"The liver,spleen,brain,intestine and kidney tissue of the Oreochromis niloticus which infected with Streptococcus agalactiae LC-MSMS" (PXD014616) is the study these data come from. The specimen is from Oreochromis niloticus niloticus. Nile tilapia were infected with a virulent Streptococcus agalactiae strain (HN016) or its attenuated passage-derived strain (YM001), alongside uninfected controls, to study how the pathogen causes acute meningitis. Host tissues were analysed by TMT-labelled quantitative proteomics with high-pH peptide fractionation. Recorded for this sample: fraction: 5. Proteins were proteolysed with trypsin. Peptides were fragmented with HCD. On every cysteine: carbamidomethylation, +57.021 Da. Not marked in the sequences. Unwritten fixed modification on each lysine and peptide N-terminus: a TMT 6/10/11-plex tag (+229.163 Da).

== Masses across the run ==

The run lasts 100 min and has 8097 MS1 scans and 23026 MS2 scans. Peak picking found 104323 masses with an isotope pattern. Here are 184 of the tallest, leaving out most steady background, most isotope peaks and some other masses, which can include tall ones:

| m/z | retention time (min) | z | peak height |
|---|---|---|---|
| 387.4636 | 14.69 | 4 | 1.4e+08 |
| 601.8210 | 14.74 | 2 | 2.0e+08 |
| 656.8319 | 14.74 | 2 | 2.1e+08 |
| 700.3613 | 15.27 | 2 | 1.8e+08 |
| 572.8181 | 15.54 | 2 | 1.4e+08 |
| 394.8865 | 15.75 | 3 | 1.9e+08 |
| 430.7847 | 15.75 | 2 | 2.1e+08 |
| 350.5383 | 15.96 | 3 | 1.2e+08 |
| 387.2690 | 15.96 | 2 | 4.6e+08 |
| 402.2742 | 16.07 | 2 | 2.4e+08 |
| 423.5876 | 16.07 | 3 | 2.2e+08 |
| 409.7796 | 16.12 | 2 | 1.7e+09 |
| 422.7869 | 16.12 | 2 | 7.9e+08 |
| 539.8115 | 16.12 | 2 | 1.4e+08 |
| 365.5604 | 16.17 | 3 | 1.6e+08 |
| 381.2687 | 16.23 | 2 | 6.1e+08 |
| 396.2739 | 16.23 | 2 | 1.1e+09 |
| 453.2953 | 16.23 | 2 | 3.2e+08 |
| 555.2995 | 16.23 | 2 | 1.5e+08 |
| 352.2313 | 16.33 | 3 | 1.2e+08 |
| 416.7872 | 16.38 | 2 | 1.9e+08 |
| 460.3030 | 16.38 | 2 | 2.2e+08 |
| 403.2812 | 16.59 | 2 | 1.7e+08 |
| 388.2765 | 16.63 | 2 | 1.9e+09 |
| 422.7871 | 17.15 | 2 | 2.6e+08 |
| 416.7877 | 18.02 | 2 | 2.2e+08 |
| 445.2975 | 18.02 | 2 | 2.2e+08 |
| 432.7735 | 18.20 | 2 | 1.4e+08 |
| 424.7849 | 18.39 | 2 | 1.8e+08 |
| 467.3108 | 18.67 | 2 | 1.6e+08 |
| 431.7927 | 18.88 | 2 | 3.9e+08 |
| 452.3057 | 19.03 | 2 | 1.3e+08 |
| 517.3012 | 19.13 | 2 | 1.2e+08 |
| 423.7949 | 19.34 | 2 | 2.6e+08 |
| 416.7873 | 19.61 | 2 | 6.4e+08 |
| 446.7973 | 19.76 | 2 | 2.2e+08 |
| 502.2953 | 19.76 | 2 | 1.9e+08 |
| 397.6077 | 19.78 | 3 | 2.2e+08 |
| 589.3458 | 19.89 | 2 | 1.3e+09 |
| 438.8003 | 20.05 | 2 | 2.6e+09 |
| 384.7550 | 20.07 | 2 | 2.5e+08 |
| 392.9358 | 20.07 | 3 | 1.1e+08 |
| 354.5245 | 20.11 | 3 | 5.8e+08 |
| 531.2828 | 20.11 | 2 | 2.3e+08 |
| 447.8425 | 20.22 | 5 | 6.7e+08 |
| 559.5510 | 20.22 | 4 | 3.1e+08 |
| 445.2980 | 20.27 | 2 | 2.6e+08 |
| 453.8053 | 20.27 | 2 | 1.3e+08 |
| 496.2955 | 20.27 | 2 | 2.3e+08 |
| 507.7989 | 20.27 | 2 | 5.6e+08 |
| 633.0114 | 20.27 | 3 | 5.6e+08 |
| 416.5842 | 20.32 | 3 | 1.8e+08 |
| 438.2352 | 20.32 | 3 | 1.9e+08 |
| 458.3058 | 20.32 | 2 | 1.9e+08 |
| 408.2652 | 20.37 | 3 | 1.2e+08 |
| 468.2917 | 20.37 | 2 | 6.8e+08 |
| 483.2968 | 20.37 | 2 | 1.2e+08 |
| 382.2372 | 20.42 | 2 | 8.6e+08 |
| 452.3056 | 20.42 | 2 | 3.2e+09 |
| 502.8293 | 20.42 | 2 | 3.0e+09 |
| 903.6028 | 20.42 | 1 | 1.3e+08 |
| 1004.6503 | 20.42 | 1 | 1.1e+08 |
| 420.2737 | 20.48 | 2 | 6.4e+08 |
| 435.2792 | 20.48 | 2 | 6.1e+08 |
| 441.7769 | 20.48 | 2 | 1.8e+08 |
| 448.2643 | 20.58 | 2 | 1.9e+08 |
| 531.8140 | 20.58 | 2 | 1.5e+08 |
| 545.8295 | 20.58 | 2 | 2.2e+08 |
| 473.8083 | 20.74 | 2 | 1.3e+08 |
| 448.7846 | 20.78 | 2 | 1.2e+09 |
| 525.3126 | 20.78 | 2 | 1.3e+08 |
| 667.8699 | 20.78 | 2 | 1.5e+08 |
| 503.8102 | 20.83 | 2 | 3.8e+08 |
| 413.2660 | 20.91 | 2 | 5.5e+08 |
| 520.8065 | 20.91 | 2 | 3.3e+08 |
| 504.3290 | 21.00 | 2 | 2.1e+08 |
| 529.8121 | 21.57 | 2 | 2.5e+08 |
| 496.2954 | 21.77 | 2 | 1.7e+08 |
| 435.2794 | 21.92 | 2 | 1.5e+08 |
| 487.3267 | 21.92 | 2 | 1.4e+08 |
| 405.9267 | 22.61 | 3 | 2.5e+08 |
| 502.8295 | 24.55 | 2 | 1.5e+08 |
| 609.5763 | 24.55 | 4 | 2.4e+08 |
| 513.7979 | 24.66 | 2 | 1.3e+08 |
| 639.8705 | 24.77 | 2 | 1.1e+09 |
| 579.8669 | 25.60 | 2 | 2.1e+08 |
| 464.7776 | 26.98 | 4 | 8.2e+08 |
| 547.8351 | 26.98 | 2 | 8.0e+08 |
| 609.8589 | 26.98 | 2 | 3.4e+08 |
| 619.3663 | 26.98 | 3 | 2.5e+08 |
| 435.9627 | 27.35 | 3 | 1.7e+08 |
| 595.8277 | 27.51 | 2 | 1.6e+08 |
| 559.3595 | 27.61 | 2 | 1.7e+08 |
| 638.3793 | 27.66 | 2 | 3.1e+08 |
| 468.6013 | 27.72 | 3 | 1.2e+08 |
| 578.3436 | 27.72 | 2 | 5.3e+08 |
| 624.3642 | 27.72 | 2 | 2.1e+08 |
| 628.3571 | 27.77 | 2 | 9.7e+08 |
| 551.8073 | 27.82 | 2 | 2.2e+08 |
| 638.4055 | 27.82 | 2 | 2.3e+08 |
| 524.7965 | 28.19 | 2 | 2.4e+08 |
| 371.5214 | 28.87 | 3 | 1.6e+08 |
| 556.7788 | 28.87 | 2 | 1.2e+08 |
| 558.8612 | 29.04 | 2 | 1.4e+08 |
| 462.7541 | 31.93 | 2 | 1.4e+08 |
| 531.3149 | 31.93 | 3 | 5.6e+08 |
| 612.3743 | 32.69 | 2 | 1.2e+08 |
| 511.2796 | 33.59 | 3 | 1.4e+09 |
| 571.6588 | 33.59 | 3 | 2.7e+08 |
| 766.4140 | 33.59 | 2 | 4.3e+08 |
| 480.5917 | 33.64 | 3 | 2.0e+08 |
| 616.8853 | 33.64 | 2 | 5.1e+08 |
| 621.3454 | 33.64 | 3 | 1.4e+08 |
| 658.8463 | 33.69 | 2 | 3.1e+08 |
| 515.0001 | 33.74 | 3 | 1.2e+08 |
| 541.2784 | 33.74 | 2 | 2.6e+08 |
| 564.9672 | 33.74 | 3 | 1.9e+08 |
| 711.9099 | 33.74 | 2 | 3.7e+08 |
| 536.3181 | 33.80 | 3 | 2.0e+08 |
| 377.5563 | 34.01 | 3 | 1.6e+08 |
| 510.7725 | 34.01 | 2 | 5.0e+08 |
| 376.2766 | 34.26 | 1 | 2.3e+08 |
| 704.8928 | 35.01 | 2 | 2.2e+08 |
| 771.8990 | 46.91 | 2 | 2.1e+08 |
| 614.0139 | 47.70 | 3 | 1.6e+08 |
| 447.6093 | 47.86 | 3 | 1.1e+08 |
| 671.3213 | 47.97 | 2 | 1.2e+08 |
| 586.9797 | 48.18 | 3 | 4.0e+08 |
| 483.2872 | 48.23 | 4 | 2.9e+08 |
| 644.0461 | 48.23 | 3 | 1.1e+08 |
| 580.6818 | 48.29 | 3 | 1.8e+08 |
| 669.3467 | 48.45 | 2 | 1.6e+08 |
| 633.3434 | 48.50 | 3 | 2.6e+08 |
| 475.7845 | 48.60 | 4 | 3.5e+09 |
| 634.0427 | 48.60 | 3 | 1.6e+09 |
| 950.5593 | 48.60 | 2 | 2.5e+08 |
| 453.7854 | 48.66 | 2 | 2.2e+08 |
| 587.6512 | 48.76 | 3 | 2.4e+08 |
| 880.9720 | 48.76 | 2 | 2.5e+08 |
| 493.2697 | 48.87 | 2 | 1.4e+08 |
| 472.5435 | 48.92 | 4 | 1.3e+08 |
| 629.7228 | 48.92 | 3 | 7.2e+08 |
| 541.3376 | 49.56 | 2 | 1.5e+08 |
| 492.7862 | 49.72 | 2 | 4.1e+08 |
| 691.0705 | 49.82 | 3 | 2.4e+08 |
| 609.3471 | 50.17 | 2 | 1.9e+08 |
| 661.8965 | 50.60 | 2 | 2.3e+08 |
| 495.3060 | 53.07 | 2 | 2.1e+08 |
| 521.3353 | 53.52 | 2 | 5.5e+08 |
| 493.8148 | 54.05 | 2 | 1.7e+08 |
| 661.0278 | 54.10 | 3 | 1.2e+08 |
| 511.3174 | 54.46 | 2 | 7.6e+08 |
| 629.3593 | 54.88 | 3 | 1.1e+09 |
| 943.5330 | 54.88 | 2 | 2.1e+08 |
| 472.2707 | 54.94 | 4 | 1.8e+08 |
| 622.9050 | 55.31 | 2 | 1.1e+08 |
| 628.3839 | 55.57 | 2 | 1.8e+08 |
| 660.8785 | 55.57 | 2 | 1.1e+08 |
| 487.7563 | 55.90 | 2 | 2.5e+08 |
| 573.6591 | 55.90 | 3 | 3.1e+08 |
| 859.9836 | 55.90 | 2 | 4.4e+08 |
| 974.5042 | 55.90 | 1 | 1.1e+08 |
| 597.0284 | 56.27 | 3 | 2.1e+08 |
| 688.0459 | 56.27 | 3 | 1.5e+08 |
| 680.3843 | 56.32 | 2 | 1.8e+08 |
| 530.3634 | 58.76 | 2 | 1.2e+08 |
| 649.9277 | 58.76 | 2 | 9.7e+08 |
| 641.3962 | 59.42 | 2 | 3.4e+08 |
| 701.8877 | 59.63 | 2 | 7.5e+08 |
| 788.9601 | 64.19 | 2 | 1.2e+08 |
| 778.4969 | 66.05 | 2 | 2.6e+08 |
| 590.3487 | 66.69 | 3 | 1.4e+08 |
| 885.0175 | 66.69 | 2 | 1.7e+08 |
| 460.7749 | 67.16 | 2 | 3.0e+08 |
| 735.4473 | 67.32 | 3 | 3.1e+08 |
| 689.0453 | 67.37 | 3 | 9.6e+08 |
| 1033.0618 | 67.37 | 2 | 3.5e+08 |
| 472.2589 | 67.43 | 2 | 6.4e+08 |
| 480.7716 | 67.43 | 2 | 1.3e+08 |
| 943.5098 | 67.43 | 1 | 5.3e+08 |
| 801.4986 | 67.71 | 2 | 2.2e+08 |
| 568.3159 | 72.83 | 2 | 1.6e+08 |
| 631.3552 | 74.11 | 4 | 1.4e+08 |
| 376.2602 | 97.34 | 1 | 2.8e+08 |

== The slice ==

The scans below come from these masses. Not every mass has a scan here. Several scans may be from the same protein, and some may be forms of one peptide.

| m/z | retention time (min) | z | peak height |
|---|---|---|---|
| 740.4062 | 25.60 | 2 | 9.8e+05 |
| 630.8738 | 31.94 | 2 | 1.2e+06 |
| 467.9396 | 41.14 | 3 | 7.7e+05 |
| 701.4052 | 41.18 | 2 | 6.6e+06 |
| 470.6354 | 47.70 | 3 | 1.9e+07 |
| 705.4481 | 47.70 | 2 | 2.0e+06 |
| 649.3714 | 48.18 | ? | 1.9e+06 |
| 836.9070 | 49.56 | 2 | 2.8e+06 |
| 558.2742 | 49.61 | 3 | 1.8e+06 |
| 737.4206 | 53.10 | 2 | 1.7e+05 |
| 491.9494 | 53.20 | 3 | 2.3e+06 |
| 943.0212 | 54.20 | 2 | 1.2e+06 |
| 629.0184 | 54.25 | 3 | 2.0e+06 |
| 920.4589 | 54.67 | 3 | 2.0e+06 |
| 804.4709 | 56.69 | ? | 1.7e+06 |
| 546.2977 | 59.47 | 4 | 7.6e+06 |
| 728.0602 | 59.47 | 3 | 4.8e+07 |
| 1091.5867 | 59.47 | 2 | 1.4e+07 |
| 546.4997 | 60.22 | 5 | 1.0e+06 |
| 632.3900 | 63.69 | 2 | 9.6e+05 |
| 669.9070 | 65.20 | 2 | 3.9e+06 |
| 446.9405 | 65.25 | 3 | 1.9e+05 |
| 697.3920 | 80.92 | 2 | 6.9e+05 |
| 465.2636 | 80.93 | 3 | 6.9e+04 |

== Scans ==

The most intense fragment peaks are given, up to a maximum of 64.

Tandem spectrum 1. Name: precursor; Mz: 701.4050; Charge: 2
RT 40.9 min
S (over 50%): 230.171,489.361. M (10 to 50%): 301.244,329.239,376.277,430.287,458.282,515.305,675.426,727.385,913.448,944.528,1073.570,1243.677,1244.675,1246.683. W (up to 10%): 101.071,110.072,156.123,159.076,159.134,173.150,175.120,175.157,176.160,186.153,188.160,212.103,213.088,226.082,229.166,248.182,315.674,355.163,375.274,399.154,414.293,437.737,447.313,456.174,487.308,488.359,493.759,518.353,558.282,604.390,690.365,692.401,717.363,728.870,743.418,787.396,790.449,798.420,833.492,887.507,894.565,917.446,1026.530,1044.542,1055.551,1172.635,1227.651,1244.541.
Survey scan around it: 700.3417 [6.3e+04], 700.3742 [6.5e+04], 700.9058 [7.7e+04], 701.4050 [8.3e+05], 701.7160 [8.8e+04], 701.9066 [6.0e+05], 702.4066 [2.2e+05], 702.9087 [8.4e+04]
Possible peptides:
#1 VEGPDADIK	99%
Source protein: AHNAK nucleoprotein (AHNAK, A0A669F3B5)
Assignments: 213.088 int PD, 230.171 tag ion, 301.244 a1, 329.239 b1, 376.277 y1, 399.154 int EGPD, 430.287 a2, 458.282 b2, 487.308 a3, 489.361 y2, 515.305 b3, 604.390 y3, 675.426 y4, 692.401 precursor-H2O²⁺, 727.385 b5, 790.449 y5, 798.420 b6, 887.507 y6, 913.448 b7, 944.528 y7, 1026.530 b8, 1055.551 y8-H2O, 1073.570 y8

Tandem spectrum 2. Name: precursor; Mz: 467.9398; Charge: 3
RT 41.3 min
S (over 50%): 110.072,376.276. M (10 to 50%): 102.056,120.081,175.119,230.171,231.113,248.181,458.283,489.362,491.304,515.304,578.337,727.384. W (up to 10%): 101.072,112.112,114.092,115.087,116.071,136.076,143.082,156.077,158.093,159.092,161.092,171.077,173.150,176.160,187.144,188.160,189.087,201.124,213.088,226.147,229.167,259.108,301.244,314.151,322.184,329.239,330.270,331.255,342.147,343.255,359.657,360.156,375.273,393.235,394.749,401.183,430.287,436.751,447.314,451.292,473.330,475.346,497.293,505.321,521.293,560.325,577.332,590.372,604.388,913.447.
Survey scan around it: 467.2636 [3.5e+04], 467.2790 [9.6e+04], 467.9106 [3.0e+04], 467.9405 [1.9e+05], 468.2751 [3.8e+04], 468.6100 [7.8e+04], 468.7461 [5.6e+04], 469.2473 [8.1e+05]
The same neutral mass as scan 1, in a different charge state and at about the same time. Shared peaks include that scan's b1, b2, b3, b5, b7, y1, y2 and y3.
Possible peptides:
#1 VEGPDADIK	99%
Source protein: AHNAK nucleoprotein (AHNAK, A0A669F3B5)
Assignments: 102.056 immonium E, 230.171 tag ion, 301.244 a1, 329.239 b1, 376.276 y1, 430.287 a2, 458.283 b2, 489.362 y2, 497.293 b3-H2O, 515.304 b3, 604.388 y3, 727.384 b5, 913.447 b7

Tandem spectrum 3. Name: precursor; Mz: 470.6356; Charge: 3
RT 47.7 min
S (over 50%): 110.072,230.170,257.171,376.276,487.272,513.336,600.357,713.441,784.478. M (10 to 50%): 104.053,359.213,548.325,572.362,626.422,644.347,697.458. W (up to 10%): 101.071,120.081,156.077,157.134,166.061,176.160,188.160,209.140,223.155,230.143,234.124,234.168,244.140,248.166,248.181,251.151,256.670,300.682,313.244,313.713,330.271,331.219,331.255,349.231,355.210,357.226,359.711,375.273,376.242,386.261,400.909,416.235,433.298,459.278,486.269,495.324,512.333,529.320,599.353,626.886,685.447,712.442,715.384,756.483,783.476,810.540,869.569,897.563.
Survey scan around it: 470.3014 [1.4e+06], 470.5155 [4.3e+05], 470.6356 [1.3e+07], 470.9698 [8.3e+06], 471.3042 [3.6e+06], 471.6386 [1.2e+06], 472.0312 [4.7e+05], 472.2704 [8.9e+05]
Possible peptides:
#1 EQLLAIHK	99%
Source protein: Multifunctional fusion protein (ALDH4A1, A0A669ENL5)
Assignments: 101.071 immonium Q, 110.072 immonium H, 223.155 int IH-CO, 230.170 tag ion, 251.151 int IH, 257.171 y2²⁺, 313.713 y3²⁺, 331.219 a1, 349.231 y4²⁺, 359.213 b1, 376.276 y1, 459.278 a2, 487.272 b2, 495.324 y2-H2O, 513.336 y2, 572.362 a3, 600.357 b3, 626.422 y3, 685.447 a4, 697.458 y4, 713.441 b4, 756.483 a5, 784.478 b5, 810.540 y5, 869.569 a6, 897.563 b6

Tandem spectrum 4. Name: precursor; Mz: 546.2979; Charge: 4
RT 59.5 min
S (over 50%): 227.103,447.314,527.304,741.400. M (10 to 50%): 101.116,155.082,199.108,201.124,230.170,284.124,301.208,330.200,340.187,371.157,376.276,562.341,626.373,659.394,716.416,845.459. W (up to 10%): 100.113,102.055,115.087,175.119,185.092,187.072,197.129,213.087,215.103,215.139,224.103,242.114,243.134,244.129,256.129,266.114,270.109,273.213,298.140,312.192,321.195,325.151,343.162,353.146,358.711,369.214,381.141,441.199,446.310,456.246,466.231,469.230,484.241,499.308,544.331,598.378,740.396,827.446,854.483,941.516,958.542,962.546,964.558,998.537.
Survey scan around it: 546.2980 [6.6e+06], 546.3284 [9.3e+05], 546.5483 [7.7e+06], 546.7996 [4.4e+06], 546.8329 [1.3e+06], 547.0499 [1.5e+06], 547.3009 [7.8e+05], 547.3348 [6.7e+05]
Possible peptides:
#1 APEVDISGPEIEGPDAK	99%
Source protein: AHNAK nucleoprotein (AHNAK, A0A669F3B5)
Assignments: 102.055 immonium E, 155.082 int GP, 185.092 int PD-CO, 187.072 int EG, 199.108 int PE-CO, 201.124 int IS, 213.087 int PD, 215.103 int VD, 215.139 int EI-CO, 224.103 int SGP-H2O, 227.103 int PE, 230.170 tag ion, 242.114 int SGP, 243.134 int EI, 266.114 int GPE-H2O, 270.109 int GPD, 273.213 a1, 284.124 int GPE, 301.208 b1, 321.195 y4-H2O²⁺, 330.200 y4²⁺, 340.187 int PEI, 358.711 y5²⁺, 371.157 int SGPE, 376.276 y1, 441.199 int PEVD, 447.314 y2, 469.230 int PEIE, 499.308 a3, 527.304 b3, 544.331 y3-H2O, 562.341 y3, 598.378 a4, 626.373 b4, 659.394 y4, 716.416 y5, 741.400 b5, 827.446 y6-H2O, 845.459 y6, 854.483 b6, 941.516 b7, 958.542 y7, 998.537 b8

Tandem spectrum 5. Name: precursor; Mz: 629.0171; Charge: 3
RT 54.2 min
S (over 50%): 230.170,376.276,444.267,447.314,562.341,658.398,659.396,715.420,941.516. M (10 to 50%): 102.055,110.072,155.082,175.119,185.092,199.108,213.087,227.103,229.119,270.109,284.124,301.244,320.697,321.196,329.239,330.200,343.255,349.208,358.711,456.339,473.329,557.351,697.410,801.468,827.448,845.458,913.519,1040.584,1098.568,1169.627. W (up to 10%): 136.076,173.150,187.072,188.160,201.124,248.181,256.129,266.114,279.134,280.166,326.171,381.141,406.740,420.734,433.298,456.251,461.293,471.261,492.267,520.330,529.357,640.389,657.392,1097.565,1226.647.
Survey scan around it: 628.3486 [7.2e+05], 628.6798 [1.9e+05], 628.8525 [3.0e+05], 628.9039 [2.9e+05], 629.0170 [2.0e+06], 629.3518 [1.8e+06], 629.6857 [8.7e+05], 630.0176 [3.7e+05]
Possible peptides:
#1 VDITGPEVEGPDAK	99%
Source protein: AHNAK nucleoprotein (AHNAK, A0A669F3B5)
Assignments: 102.055 immonium E, 155.082 int GP, 185.092 int PD-CO, 187.072 int EG, 199.108 int PE-CO, 201.124 int DI-CO, 213.087 int PD, 227.103 int PE, 229.119 int DI, 230.170 tag ion, 256.129 int TGP, 266.114 int GPE-H2O, 270.109 int GPD, 284.124 int GPE, 301.244 a1, 321.196 y4-H2O²⁺, 326.171 int PEV, 329.239 b1, 330.200 y4²⁺, 358.711 y5²⁺, 376.276 y1, 444.267 b2, 447.314 y2, 529.357 a3, 557.351 b3, 562.341 y3, 640.389 b4-H2O, 658.398 b4, 659.396 y4, 697.410 b5-H2O, 715.420 b5, 827.448 y6-H2O, 845.458 y6, 913.519 a7, 941.516 b7, 1040.584 b8, 1169.627 b9, 1226.647 b10

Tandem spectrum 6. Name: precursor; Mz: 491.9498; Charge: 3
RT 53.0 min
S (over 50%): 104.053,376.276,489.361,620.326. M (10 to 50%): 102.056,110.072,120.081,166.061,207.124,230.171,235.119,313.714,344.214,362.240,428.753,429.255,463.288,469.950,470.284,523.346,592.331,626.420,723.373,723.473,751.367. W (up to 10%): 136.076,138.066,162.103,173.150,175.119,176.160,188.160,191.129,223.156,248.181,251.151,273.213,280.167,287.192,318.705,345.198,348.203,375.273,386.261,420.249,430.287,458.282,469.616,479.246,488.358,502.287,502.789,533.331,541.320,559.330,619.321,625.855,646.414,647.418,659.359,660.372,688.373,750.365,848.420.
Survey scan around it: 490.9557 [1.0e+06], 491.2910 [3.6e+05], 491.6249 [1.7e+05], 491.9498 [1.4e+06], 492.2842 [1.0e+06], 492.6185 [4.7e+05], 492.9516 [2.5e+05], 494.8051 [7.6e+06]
Possible peptides:
#1 GGFEMPHIK	99%
Source protein: AHNAK nucleoprotein (AHNAK, A0A669F3B5)
Assignments: 102.056 immonium E, 104.053 immonium M, 110.072 immonium H, 120.081 immonium F, 207.124 int PH-CO, 223.156 int HI-CO, 230.171 tag ion, 235.119 int PH, 251.151 int HI, 287.192 b1, 313.714 y3²⁺, 344.214 b2, 348.203 int PHI, 362.240 y4²⁺, 376.276 y1, 463.288 a3, 479.246 int MPHI, 489.361 y2, 592.331 a4, 620.326 b4, 626.420 y3, 723.373 a5, 723.473 y4, 751.367 b5, 848.420 b6

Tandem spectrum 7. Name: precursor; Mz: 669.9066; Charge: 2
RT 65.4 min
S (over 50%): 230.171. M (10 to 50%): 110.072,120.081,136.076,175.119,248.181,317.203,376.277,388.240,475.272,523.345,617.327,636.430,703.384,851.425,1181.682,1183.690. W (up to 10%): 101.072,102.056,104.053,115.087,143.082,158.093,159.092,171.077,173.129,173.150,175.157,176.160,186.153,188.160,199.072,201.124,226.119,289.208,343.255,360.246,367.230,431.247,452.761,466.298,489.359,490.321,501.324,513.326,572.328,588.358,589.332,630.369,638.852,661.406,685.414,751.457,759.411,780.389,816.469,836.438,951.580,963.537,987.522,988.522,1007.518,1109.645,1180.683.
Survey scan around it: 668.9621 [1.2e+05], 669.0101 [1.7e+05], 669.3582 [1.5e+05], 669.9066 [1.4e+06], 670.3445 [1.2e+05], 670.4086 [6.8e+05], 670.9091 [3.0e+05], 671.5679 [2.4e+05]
Possible peptides:
#1 SASLDLFK	99%
Source protein: AHNAK nucleoprotein (AHNAK, A0A669F3B5)
Assignments: 120.081 immonium F, 230.171 tag ion, 289.208 a1, 317.203 b1, 360.246 a2, 367.230 y4-H2O²⁺, 376.277 y1, 388.240 b2, 475.272 b3, 523.345 y2, 588.358 b4, 636.430 y3, 703.384 b5, 751.457 y4, 816.469 b6, 951.580 y6, 963.537 b7

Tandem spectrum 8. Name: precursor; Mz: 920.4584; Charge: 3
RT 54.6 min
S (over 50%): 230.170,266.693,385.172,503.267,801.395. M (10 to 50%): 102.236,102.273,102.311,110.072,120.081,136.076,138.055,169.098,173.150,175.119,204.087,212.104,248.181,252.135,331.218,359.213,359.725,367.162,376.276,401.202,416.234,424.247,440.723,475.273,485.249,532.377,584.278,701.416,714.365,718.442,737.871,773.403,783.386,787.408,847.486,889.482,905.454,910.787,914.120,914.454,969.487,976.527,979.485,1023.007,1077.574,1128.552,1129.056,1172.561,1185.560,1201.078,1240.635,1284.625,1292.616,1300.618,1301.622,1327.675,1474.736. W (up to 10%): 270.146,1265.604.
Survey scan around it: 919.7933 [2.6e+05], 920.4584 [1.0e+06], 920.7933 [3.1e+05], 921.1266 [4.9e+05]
Possible peptides:
#1 EGSPNSPATDVFSYTEEGEKR isolated at M+1	99%
Source protein: 26S proteasome non-ATPase regulatory subunit 12 (PSMD12, I3JH38)
Assignments: 120.081 immonium F, 136.076 immonium Y, 169.098 int PA, 175.119 y1, 212.104 int PN, 230.170 tag ion, 252.135 int PAT-H2O, 266.693 y2²⁺, 270.146 int PAT, 359.213 b1, 359.725 y4²⁺, 385.172 int PATD, 416.234 b2, 424.247 y5²⁺, 475.273 a3, 503.267 b3, 532.377 y2, 701.416 y4-NH3, 714.365 b5, 718.442 y4, 737.871 y10²⁺, 773.403 a6, 783.386 b6-H2O, 787.408 y11²⁺, 801.395 b6, 847.486 y5, 914.120 precursor-H2O³⁺, 914.454 precursor-NH3³⁺, 969.487 b8, 976.527 y6, 979.485 y15²⁺, 1023.007 y16²⁺, 1077.574 y7, 1128.552 y18²⁺, 1129.056 y18²⁺ iso1, 1185.560 b10, 1240.635 y8, 1284.625 b11, 1327.675 y9, 1474.736 y10

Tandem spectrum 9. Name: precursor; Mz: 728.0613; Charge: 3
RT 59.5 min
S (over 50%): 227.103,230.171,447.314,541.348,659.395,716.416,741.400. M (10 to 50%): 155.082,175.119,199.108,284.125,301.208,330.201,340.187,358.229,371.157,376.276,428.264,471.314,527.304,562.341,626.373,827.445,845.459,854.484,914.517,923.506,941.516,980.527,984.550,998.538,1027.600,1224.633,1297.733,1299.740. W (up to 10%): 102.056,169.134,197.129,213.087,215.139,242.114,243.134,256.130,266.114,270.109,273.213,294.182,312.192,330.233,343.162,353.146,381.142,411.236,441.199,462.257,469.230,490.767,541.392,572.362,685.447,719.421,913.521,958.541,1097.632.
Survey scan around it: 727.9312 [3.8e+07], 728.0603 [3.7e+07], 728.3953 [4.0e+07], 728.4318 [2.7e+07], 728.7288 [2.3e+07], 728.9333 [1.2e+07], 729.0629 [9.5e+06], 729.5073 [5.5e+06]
The same neutral mass as scan 4, at another charge and at about the same time. Recurring here: scan 4's y1, y2, y3, y4, y4²⁺, y5, y6 and y7.
Possible peptides:
#1 APEVDISGPEIEGPDAK	99%
Source protein: AHNAK nucleoprotein (AHNAK, A0A669F3B5)
Assignments: 102.056 immonium E, 155.082 int GP, 199.108 int PE-CO, 213.087 int PD, 215.139 int EI-CO, 227.103 int PE, 230.171 tag ion, 242.114 int SGP, 243.134 int EI, 266.114 int GPE-H2O, 270.109 int GPD, 273.213 a1, 284.125 int GPE, 301.208 b1, 330.201 y4²⁺, 340.187 int PEI, 371.157 int SGPE, 376.276 y1, 441.199 int PEVD, 447.314 y2, 469.230 int PEIE, 527.304 b3, 562.341 y3, 626.373 b4, 659.395 y4, 716.416 y5, 741.400 b5, 827.445 y6-H2O, 845.459 y6, 854.484 b6, 913.521 a7, 923.506 b7-H2O, 941.516 b7, 958.541 y7, 980.527 b8-H2O, 998.538 b8, 1224.633 b10

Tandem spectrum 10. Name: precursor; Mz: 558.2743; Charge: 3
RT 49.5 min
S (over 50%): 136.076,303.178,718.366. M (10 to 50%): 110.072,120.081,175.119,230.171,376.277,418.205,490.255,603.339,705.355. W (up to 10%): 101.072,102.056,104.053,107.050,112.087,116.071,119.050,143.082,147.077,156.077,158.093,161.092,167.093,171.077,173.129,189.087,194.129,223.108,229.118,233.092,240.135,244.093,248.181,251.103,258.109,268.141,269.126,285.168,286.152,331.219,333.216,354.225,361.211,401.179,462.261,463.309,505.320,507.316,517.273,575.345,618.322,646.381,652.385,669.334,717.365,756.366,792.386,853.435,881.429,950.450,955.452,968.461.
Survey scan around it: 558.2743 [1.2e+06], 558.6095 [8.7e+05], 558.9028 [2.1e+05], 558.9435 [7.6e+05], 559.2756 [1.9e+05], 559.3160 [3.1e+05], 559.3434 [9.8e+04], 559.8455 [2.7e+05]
Possible peptides:
#1 MEIDYSSTVDQR	99%
Source protein: 26S proteasome non-ATPase regulatory subunit 12 (PSMD12, I3JH38)
Assignments: 101.072 immonium Q, 102.056 immonium E, 104.053 immonium M, 112.087 immonium R-NH3, 136.076 immonium Y, 158.093 y1-NH3, 161.092 int ST-CO, 171.077 int ST-H2O, 175.119 y1, 189.087 int ST, 223.108 int YS-CO, 229.118 int ID, 230.171 tag ion, 233.092 int YS-H2O, 244.093 int DQ, 251.103 int YS, 285.168 y2-H2O, 286.152 y2-NH3, 303.178 y2, 333.216 a1, 361.211 b1, 401.179 y3-NH3, 418.205 y3, 462.261 a2, 490.255 b2, 517.273 y4, 575.345 a3, 603.339 b3, 618.322 y5, 705.355 y6, 718.366 b4, 792.386 y7, 853.435 a5, 881.429 b5, 950.450 b6-H2O, 955.452 y8, 968.461 b6

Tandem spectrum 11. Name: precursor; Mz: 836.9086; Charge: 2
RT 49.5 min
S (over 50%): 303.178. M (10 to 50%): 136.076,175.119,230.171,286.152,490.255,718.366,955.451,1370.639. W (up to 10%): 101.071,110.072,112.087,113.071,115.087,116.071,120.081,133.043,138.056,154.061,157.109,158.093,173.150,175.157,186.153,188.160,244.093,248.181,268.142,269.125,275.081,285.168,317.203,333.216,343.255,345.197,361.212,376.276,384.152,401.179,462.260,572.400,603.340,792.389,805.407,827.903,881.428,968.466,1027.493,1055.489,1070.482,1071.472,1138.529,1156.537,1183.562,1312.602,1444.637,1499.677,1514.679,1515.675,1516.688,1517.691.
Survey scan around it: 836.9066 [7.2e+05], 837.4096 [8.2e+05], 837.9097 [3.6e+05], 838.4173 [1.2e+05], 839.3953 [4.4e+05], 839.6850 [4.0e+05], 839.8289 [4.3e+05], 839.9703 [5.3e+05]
Same neutral mass as scan 10, in a different charge state and at about the same time. Recurring here: scan 10's b3, b4, b5, b6, y1, y2, y7 and y8.
Possible peptides:
#1 MEIDYSSTVDQR	99%
Source protein: 26S proteasome non-ATPase regulatory subunit 12 (PSMD12, I3JH38)
Assignments: 101.071 immonium Q, 112.087 immonium R-NH3, 136.076 immonium Y, 157.109 y1-H2O, 158.093 y1-NH3, 175.119 y1, 230.171 tag ion, 244.093 int DQ, 285.168 y2-H2O, 286.152 y2-NH3, 303.178 y2, 333.216 a1, 361.212 b1, 401.179 y3-NH3, 462.260 a2, 490.255 b2, 603.340 b3, 718.366 b4, 792.389 y7, 827.903 precursor-H2O²⁺, 881.428 b5, 955.451 y8, 968.466 b6, 1027.493 a7, 1055.489 b7, 1070.482 y9, 1138.529 b8-H2O, 1156.537 b8, 1183.562 y10, 1312.602 y11, 1370.639 b10

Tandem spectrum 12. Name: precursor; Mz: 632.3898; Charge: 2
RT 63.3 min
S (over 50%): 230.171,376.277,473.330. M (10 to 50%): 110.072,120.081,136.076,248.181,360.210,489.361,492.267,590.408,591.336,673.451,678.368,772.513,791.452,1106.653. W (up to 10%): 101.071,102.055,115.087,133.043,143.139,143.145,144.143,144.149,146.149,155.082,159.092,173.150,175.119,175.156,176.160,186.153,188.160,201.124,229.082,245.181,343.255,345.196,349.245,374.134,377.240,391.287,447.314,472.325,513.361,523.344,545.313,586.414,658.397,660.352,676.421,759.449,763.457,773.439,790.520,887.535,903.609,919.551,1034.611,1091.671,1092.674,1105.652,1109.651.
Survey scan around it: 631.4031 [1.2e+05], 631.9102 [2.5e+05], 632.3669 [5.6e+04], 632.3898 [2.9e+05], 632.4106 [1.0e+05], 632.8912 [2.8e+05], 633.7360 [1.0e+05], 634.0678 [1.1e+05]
Possible peptides:
#1 FDVSLPK	99%
Source protein: AHNAK nucleoprotein (AHNAK, A0A669F3B5)
Assignments: 120.081 immonium F, 201.124 int SL, 230.171 tag ion, 349.245 a1, 376.277 y1, 377.240 b1, 473.330 y2, 492.267 b2, 586.414 y3, 591.336 b3, 660.352 b4-H2O, 673.451 y4, 678.368 b4, 763.457 a5, 772.513 y5, 773.439 b5-H2O, 791.452 b5, 887.535 y6

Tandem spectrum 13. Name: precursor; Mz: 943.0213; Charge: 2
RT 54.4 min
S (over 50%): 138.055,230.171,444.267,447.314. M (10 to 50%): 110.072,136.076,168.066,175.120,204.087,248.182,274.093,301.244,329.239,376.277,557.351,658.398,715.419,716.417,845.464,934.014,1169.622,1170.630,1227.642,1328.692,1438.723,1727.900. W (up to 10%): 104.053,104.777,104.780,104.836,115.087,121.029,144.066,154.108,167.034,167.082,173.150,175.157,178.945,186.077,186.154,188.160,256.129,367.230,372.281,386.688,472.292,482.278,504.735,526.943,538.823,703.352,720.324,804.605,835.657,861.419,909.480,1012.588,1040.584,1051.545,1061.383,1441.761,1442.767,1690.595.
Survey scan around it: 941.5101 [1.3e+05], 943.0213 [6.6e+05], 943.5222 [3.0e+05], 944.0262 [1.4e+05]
Same neutral mass as scan 5, in a different charge state and at about the same time. The peaks in common include that scan's b3, b4, b5, b8, b9, y1, y2 and y6.
Possible peptides:
#1 VDITGPEVEGPDAK	99%
Source protein: AHNAK nucleoprotein (AHNAK, A0A669F3B5)
Assignments: 230.171 tag ion, 256.129 int TGP, 301.244 a1, 329.239 b1, 376.277 y1, 444.267 b2, 447.314 y2, 557.351 b3, 658.398 b4, 715.419 b5, 716.417 y5, 845.464 y6, 934.014 precursor-H2O²⁺, 1012.588 a8, 1040.584 b8, 1169.622 b9, 1170.630 y9, 1227.642 y10, 1328.692 y11, 1438.723 b12

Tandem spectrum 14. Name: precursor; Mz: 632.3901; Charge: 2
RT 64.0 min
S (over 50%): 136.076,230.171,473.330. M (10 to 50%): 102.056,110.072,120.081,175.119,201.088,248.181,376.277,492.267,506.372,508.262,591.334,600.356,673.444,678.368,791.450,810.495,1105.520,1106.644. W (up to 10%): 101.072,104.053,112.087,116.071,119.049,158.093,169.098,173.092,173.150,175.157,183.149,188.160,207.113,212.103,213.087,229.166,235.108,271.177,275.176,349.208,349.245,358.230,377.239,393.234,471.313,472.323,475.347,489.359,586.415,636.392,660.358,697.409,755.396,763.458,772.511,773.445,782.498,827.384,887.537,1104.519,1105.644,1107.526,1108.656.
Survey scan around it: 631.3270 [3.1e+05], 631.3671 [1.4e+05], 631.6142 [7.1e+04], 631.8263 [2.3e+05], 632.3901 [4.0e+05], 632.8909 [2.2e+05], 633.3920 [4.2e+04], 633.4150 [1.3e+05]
Same precursor as scan 12. Recurring here: that scan's b4, b5, y1, y2, y3, y4, y5 and y6.
Possible peptides:
#1 FDVSLPK	99%
Source protein: AHNAK nucleoprotein (AHNAK, A0A669F3B5)
Assignments: 120.081 immonium F, 230.171 tag ion, 349.245 a1, 376.277 y1, 377.239 b1, 473.330 y2, 492.267 b2, 586.415 y3, 591.334 b3, 660.358 b4-H2O, 673.444 y4, 678.368 b4, 763.458 a5, 772.511 y5, 773.445 b5-H2O, 791.450 b5, 887.537 y6

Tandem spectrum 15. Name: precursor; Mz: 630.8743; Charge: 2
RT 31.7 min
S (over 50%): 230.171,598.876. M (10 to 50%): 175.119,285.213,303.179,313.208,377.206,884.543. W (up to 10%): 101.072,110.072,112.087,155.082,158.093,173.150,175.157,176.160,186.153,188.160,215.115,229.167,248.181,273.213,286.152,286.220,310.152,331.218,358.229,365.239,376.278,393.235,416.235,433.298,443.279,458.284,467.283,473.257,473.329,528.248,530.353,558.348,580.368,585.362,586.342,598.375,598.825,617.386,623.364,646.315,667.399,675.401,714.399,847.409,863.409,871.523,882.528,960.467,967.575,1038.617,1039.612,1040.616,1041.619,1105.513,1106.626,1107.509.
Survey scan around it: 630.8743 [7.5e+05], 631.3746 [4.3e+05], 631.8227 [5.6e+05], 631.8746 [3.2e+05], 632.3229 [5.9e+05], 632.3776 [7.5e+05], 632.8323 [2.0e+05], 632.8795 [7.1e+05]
Possible peptides:
#1 M(ox)PGISGPK	90%
Source protein: AHNAK nucleoprotein (AHNAK, A0A669F3B5)
Assignments: 230.171 tag ion, 376.278 y1, 377.206 b1, 467.283 b3-CH4SO, 473.329 y2, 530.353 y3, 580.368 b4-CH4SO, 598.876 precursor-CH4SO²⁺, 617.386 y4, 667.399 b5-CH4SO, 884.543 y7

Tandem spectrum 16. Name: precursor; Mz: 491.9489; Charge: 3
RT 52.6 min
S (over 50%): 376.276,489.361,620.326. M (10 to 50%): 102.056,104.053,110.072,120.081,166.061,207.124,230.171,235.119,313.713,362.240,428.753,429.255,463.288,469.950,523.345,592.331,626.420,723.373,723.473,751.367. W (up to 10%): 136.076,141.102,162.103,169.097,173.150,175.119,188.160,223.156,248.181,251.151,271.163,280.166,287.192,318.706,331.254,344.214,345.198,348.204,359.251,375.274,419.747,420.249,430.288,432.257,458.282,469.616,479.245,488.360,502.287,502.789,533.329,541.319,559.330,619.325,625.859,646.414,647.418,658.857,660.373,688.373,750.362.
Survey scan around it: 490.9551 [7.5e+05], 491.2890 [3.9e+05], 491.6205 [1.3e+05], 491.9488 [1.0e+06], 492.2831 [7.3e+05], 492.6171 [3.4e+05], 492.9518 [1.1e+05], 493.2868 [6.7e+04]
Same precursor as scan 6 and at about the same time. Shared peaks include that scan's b4, b5, y1, y2, y3, y3²⁺, y4 and y4²⁺.
Possible peptides:
#1 GGFEMPHIK	99%
Source protein: AHNAK nucleoprotein (AHNAK, A0A669F3B5)
Assignments: 102.056 immonium E, 104.053 immonium M, 110.072 immonium H, 120.081 immonium F, 207.124 int PH-CO, 223.156 int HI-CO, 230.171 tag ion, 235.119 int PH, 251.151 int HI, 287.192 b1, 313.713 y3²⁺, 344.214 b2, 348.204 int PHI, 359.251 y1-NH3, 362.240 y4²⁺, 376.276 y1, 463.288 a3, 479.245 int MPHI, 489.361 y2, 592.331 a4, 620.326 b4, 626.420 y3, 723.373 a5, 723.473 y4, 751.367 b5

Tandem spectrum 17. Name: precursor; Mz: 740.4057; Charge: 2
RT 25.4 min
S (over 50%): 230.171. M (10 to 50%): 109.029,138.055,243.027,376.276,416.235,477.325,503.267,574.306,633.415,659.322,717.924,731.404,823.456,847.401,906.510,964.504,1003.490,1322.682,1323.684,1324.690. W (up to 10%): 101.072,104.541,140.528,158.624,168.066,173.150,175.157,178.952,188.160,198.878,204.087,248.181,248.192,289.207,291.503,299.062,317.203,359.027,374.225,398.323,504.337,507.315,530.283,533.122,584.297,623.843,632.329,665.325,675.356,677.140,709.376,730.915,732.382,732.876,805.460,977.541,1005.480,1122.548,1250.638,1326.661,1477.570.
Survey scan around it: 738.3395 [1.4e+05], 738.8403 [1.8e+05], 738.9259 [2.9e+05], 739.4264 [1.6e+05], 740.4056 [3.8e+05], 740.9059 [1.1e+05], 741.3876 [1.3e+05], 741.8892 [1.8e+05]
Possible peptides:
#1 SGEATGDGVTK	99%
Source protein: Methyl-CpG-binding protein 2 (mecp2, A0A669B400)
Assignments: 230.171 tag ion, 289.207 a1, 317.203 b1, 374.225 b2, 376.276 y1, 477.325 y2, 503.267 b3, 574.306 b4, 633.415 y4, 675.356 b5, 731.404 precursor-H2O²⁺, 732.382 b6, 805.460 y6, 847.401 b7, 906.510 y7, 977.541 y8, 1003.490 b9

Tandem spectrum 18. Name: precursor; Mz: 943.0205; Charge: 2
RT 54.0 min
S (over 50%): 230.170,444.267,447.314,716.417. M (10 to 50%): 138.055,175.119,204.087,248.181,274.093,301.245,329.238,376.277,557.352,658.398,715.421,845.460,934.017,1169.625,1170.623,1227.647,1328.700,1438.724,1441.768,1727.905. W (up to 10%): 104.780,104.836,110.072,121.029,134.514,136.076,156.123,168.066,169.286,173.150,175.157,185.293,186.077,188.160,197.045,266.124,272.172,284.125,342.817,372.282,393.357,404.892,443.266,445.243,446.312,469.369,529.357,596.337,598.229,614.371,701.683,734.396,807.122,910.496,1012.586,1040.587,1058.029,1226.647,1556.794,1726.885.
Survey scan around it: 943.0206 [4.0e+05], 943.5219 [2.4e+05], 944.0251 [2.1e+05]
Same precursor as scan 13 and at about the same time. The peaks in common include that scan's b12, y1, y2, y5, y6, y9, y10 and y11.
Possible peptides:
#1 VDITGPEVEGPDAK	99%
Source protein: AHNAK nucleoprotein (AHNAK, A0A669F3B5)
Assignments: 230.170 tag ion, 284.125 int GPE, 301.245 a1, 329.238 b1, 376.277 y1, 444.267 b2, 447.314 y2, 529.357 a3, 557.352 b3, 658.398 b4, 715.421 b5, 716.417 y5, 845.460 y6, 934.017 precursor-H2O²⁺, 1012.586 a8, 1040.587 b8, 1169.625 b9, 1170.623 y9, 1226.647 b10, 1227.647 y10, 1328.700 y11, 1438.724 b12, 1441.768 y12, 1556.794 y13

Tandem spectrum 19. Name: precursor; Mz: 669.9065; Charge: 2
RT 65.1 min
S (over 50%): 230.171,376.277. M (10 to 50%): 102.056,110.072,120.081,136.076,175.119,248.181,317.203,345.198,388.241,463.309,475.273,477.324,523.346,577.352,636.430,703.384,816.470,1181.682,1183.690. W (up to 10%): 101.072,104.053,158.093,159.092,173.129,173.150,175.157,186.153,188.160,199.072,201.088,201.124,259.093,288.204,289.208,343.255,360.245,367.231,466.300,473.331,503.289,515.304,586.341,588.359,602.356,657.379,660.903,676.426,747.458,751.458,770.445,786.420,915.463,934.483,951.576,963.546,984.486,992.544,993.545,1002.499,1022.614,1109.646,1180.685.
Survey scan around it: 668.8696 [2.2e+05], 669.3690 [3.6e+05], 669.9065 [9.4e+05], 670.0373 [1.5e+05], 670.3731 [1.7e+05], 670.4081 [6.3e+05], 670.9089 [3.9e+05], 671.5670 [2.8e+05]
Same precursor as scan 7 and at about the same time. The peaks in common include that scan's b5, b6, b7, y1, y2, y3, y4 and y6.
Possible peptides:
#1 SASLDLFK	99%
Source protein: AHNAK nucleoprotein (AHNAK, A0A669F3B5)
Assignments: 120.081 immonium F, 230.171 tag ion, 289.208 a1, 317.203 b1, 360.245 a2, 367.231 y4-H2O²⁺, 376.277 y1, 388.241 b2, 475.273 b3, 523.346 y2, 588.359 b4, 636.430 y3, 660.903 precursor-H2O²⁺, 703.384 b5, 751.458 y4, 816.470 b6, 951.576 y6, 963.546 b7, 1022.614 y7

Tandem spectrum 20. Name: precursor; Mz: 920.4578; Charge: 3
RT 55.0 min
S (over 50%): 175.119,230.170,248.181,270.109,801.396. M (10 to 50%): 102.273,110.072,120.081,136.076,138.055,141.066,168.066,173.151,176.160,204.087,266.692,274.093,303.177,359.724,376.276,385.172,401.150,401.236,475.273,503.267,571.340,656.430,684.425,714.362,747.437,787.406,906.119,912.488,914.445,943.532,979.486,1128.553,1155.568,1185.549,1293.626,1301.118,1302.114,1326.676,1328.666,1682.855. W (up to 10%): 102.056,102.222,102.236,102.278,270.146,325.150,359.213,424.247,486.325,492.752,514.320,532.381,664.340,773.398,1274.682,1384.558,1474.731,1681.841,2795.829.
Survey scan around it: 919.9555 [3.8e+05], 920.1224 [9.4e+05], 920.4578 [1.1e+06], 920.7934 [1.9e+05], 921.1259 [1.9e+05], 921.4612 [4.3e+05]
Possible peptides:
#1 EGSPNSPATDVFSYTEEGEKR isolated at M+1	99%
Source protein: 26S proteasome non-ATPase regulatory subunit 12 (PSMD12, I3JH38)
Assignments: 102.056 immonium E, 120.081 immonium F, 136.076 immonium Y, 175.119 y1, 230.170 tag ion, 266.692 y2²⁺, 270.146 int PAT, 359.213 b1, 359.724 y4²⁺, 385.172 int PATD, 424.247 y5²⁺, 475.273 a3, 503.267 b3, 532.381 y2, 664.340 y9²⁺, 714.362 b5, 773.398 a6, 787.406 y11²⁺, 801.396 b6, 914.445 precursor-NH3³⁺, 979.486 y15²⁺, 1128.553 y18²⁺, 1185.549 b10, 1474.731 y10

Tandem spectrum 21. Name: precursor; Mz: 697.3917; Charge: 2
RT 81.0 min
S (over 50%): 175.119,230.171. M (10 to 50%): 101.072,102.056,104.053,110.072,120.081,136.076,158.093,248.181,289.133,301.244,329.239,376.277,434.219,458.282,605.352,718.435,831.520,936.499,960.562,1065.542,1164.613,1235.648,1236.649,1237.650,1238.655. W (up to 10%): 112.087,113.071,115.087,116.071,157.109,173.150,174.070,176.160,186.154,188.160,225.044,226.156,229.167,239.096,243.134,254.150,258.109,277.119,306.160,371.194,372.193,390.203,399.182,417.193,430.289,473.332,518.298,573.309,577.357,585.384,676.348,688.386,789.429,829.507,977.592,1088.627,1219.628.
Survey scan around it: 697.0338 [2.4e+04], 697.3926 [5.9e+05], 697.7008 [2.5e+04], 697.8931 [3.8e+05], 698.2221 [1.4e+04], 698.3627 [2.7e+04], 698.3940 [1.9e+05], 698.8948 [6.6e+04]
Possible peptides:
#1 VEFILEQMR	99%
Source protein: 26S proteasome non-ATPase regulatory subunit 12 (PSMD12, I3JH38)
Assignments: 101.072 immonium Q, 102.056 immonium E, 104.053 immonium M, 112.087 immonium R-NH3, 120.081 immonium F, 157.109 y1-H2O, 158.093 y1-NH3, 175.119 y1, 230.171 tag ion, 243.134 int LE, 258.109 int EQ, 277.119 int EF, 289.133 y2-NH3, 301.244 a1, 306.160 y2, 329.239 b1, 371.194 int LEQ, 372.193 int EFI-H2O, 390.203 int EFI, 417.193 y3-NH3, 430.289 a2, 434.219 y3, 458.282 b2, 577.357 a3, 605.352 b3, 676.348 y5, 688.386 precursor-H2O²⁺, 718.435 b4, 789.429 y6, 831.520 b5, 936.499 y7, 960.562 b6, 1065.542 y8, 1088.627 b7

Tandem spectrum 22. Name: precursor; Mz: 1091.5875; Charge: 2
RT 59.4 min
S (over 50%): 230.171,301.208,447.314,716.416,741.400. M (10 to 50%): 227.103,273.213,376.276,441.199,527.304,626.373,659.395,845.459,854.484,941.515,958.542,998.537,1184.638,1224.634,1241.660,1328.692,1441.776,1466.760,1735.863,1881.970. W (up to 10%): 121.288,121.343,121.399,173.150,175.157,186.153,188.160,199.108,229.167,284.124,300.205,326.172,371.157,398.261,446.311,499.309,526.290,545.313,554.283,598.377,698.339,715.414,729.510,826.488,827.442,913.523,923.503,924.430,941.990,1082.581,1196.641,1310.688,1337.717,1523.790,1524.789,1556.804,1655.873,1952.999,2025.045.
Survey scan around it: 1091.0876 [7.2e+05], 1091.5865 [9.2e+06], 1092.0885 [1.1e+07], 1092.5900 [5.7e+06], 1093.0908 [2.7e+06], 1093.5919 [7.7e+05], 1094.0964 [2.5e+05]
The same neutral mass as scan 9, at another charge and at about the same time. Shared peaks include that scan's b8, b10, y1, y2, y4, y5, y6 and y7.
Possible peptides:
#1 APEVDISGPEIEGPDAK	99%
Source protein: AHNAK nucleoprotein (AHNAK, A0A669F3B5)
Assignments: 199.108 int PE-CO, 227.103 int PE, 230.171 tag ion, 273.213 a1, 284.124 int GPE, 301.208 b1, 326.172 int PEV, 371.157 int SGPE, 376.276 y1, 398.261 b2, 441.199 int PEVD, 447.314 y2, 499.309 a3, 527.304 b3, 545.313 y3-NH3, 554.283 int PEVDI, 598.377 a4, 626.373 b4, 659.395 y4, 716.416 y5, 741.400 b5, 826.488 a6, 827.442 y6-H2O, 845.459 y6, 854.484 b6, 913.523 a7, 923.503 b7-H2O, 941.515 b7, 958.542 y7, 998.537 b8, 1082.581 precursor-H2O²⁺, 1184.638 y9, 1196.641 a10, 1224.634 b10, 1241.660 y10, 1310.688 y11-H2O, 1328.692 y11, 1337.717 b11, 1441.776 y12, 1466.760 b12, 1523.790 b13, 1524.789 b13 iso1, 1556.804 y13, 1655.873 y14, 1735.863 b15, 1881.970 y16

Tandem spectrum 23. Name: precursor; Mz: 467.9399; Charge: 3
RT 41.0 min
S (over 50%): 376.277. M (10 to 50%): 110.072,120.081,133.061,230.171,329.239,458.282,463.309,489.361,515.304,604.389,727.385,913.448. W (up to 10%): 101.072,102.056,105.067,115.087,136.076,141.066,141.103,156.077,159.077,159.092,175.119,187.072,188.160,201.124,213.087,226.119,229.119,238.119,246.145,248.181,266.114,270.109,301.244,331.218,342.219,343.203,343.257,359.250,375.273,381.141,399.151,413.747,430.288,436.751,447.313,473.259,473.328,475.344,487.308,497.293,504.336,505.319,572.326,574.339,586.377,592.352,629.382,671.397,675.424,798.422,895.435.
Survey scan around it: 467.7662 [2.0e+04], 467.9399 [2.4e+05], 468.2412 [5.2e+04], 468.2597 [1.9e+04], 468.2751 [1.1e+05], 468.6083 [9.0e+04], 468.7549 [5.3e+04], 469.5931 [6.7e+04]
The same precursor as scan 2 and at about the same time. Recurring here: scan 2's b1, b2, b3, b5, b7, y1, y2 and y3.
Possible peptides:
#1 VEGPDADIK	99%
Source protein: AHNAK nucleoprotein (AHNAK, A0A669F3B5)
Assignments: 102.056 immonium E, 159.077 int EG-CO, 187.072 int EG, 201.124 int DI-CO, 213.087 int PD, 229.119 int DI, 230.171 tag ion, 270.109 int GPD, 301.244 a1, 329.239 b1, 359.250 y1-NH3, 376.277 y1, 399.151 int EGPD, 430.288 a2, 458.282 b2, 487.308 a3, 489.361 y2, 497.293 b3-H2O, 515.304 b3, 586.377 y3-H2O, 604.389 y3, 675.424 y4, 727.385 b5, 798.422 b6, 895.435 b7-H2O, 913.448 b7

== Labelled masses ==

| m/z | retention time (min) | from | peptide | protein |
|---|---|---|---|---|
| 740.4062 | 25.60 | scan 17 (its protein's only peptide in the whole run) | SGEATGDGVTK | mecp2 (rests on one peptide) |
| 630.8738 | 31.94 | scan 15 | M(ox)PGISGPK | AHNAK |
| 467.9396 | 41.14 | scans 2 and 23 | VEGPDADIK | AHNAK |
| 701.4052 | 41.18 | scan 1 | VEGPDADIK | AHNAK |
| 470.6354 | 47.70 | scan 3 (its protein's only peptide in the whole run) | EQLLAIHK | ALDH4A1 (rests on one peptide) |
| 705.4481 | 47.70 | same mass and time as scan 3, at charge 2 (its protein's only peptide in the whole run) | EQLLAIHK | ALDH4A1 (rests on one peptide) |
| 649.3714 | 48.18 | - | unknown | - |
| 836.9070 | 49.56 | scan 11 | MEIDYSSTVDQR | PSMD12 |
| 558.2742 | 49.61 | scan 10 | MEIDYSSTVDQR | PSMD12 |
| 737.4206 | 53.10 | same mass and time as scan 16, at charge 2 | GGFEMPHIK | AHNAK |
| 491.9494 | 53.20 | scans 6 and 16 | GGFEMPHIK | AHNAK |
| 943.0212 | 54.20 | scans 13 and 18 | VDITGPEVEGPDAK | AHNAK |
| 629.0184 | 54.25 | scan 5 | VDITGPEVEGPDAK | AHNAK |
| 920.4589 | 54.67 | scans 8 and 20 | EGSPNSPATDVFSYTEEGEKR isolated at M+1 | PSMD12 |
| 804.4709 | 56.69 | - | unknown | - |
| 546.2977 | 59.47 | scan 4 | APEVDISGPEIEGPDAK | AHNAK |
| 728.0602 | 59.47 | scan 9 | APEVDISGPEIEGPDAK | AHNAK |
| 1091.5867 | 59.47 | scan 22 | APEVDISGPEIEGPDAK | AHNAK |
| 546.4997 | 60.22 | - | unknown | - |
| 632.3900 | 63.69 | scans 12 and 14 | FDVSLPK | AHNAK |
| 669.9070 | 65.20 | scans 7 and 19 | SASLDLFK | AHNAK |
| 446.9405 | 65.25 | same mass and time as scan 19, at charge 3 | SASLDLFK | AHNAK |
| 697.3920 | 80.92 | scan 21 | VEFILEQMR | PSMD12 |
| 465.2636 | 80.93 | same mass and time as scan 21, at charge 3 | VEFILEQMR | PSMD12 |

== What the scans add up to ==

- Scans 1, 2, 4, 5, 6, 7, 9, 12, 13, 14, 15, 16, 18, 19, 22 and 23: 7 peptides of AHNAK nucleoprotein (AHNAK, A0A669F3B5). These scans cover residues 1330-1337, 1421-1437, 2296-2304, 3363-3369, 5788-5796, 5806-5819 and 6214-6221 of its 6335 residues.
- Scans 8, 10, 11, 20 and 21: 3 peptides of 26S proteasome non-ATPase regulatory subunit 12 (PSMD12, I3JH38). These scans cover residues 16-27, 183-191 and 330-350 of its 456 residues.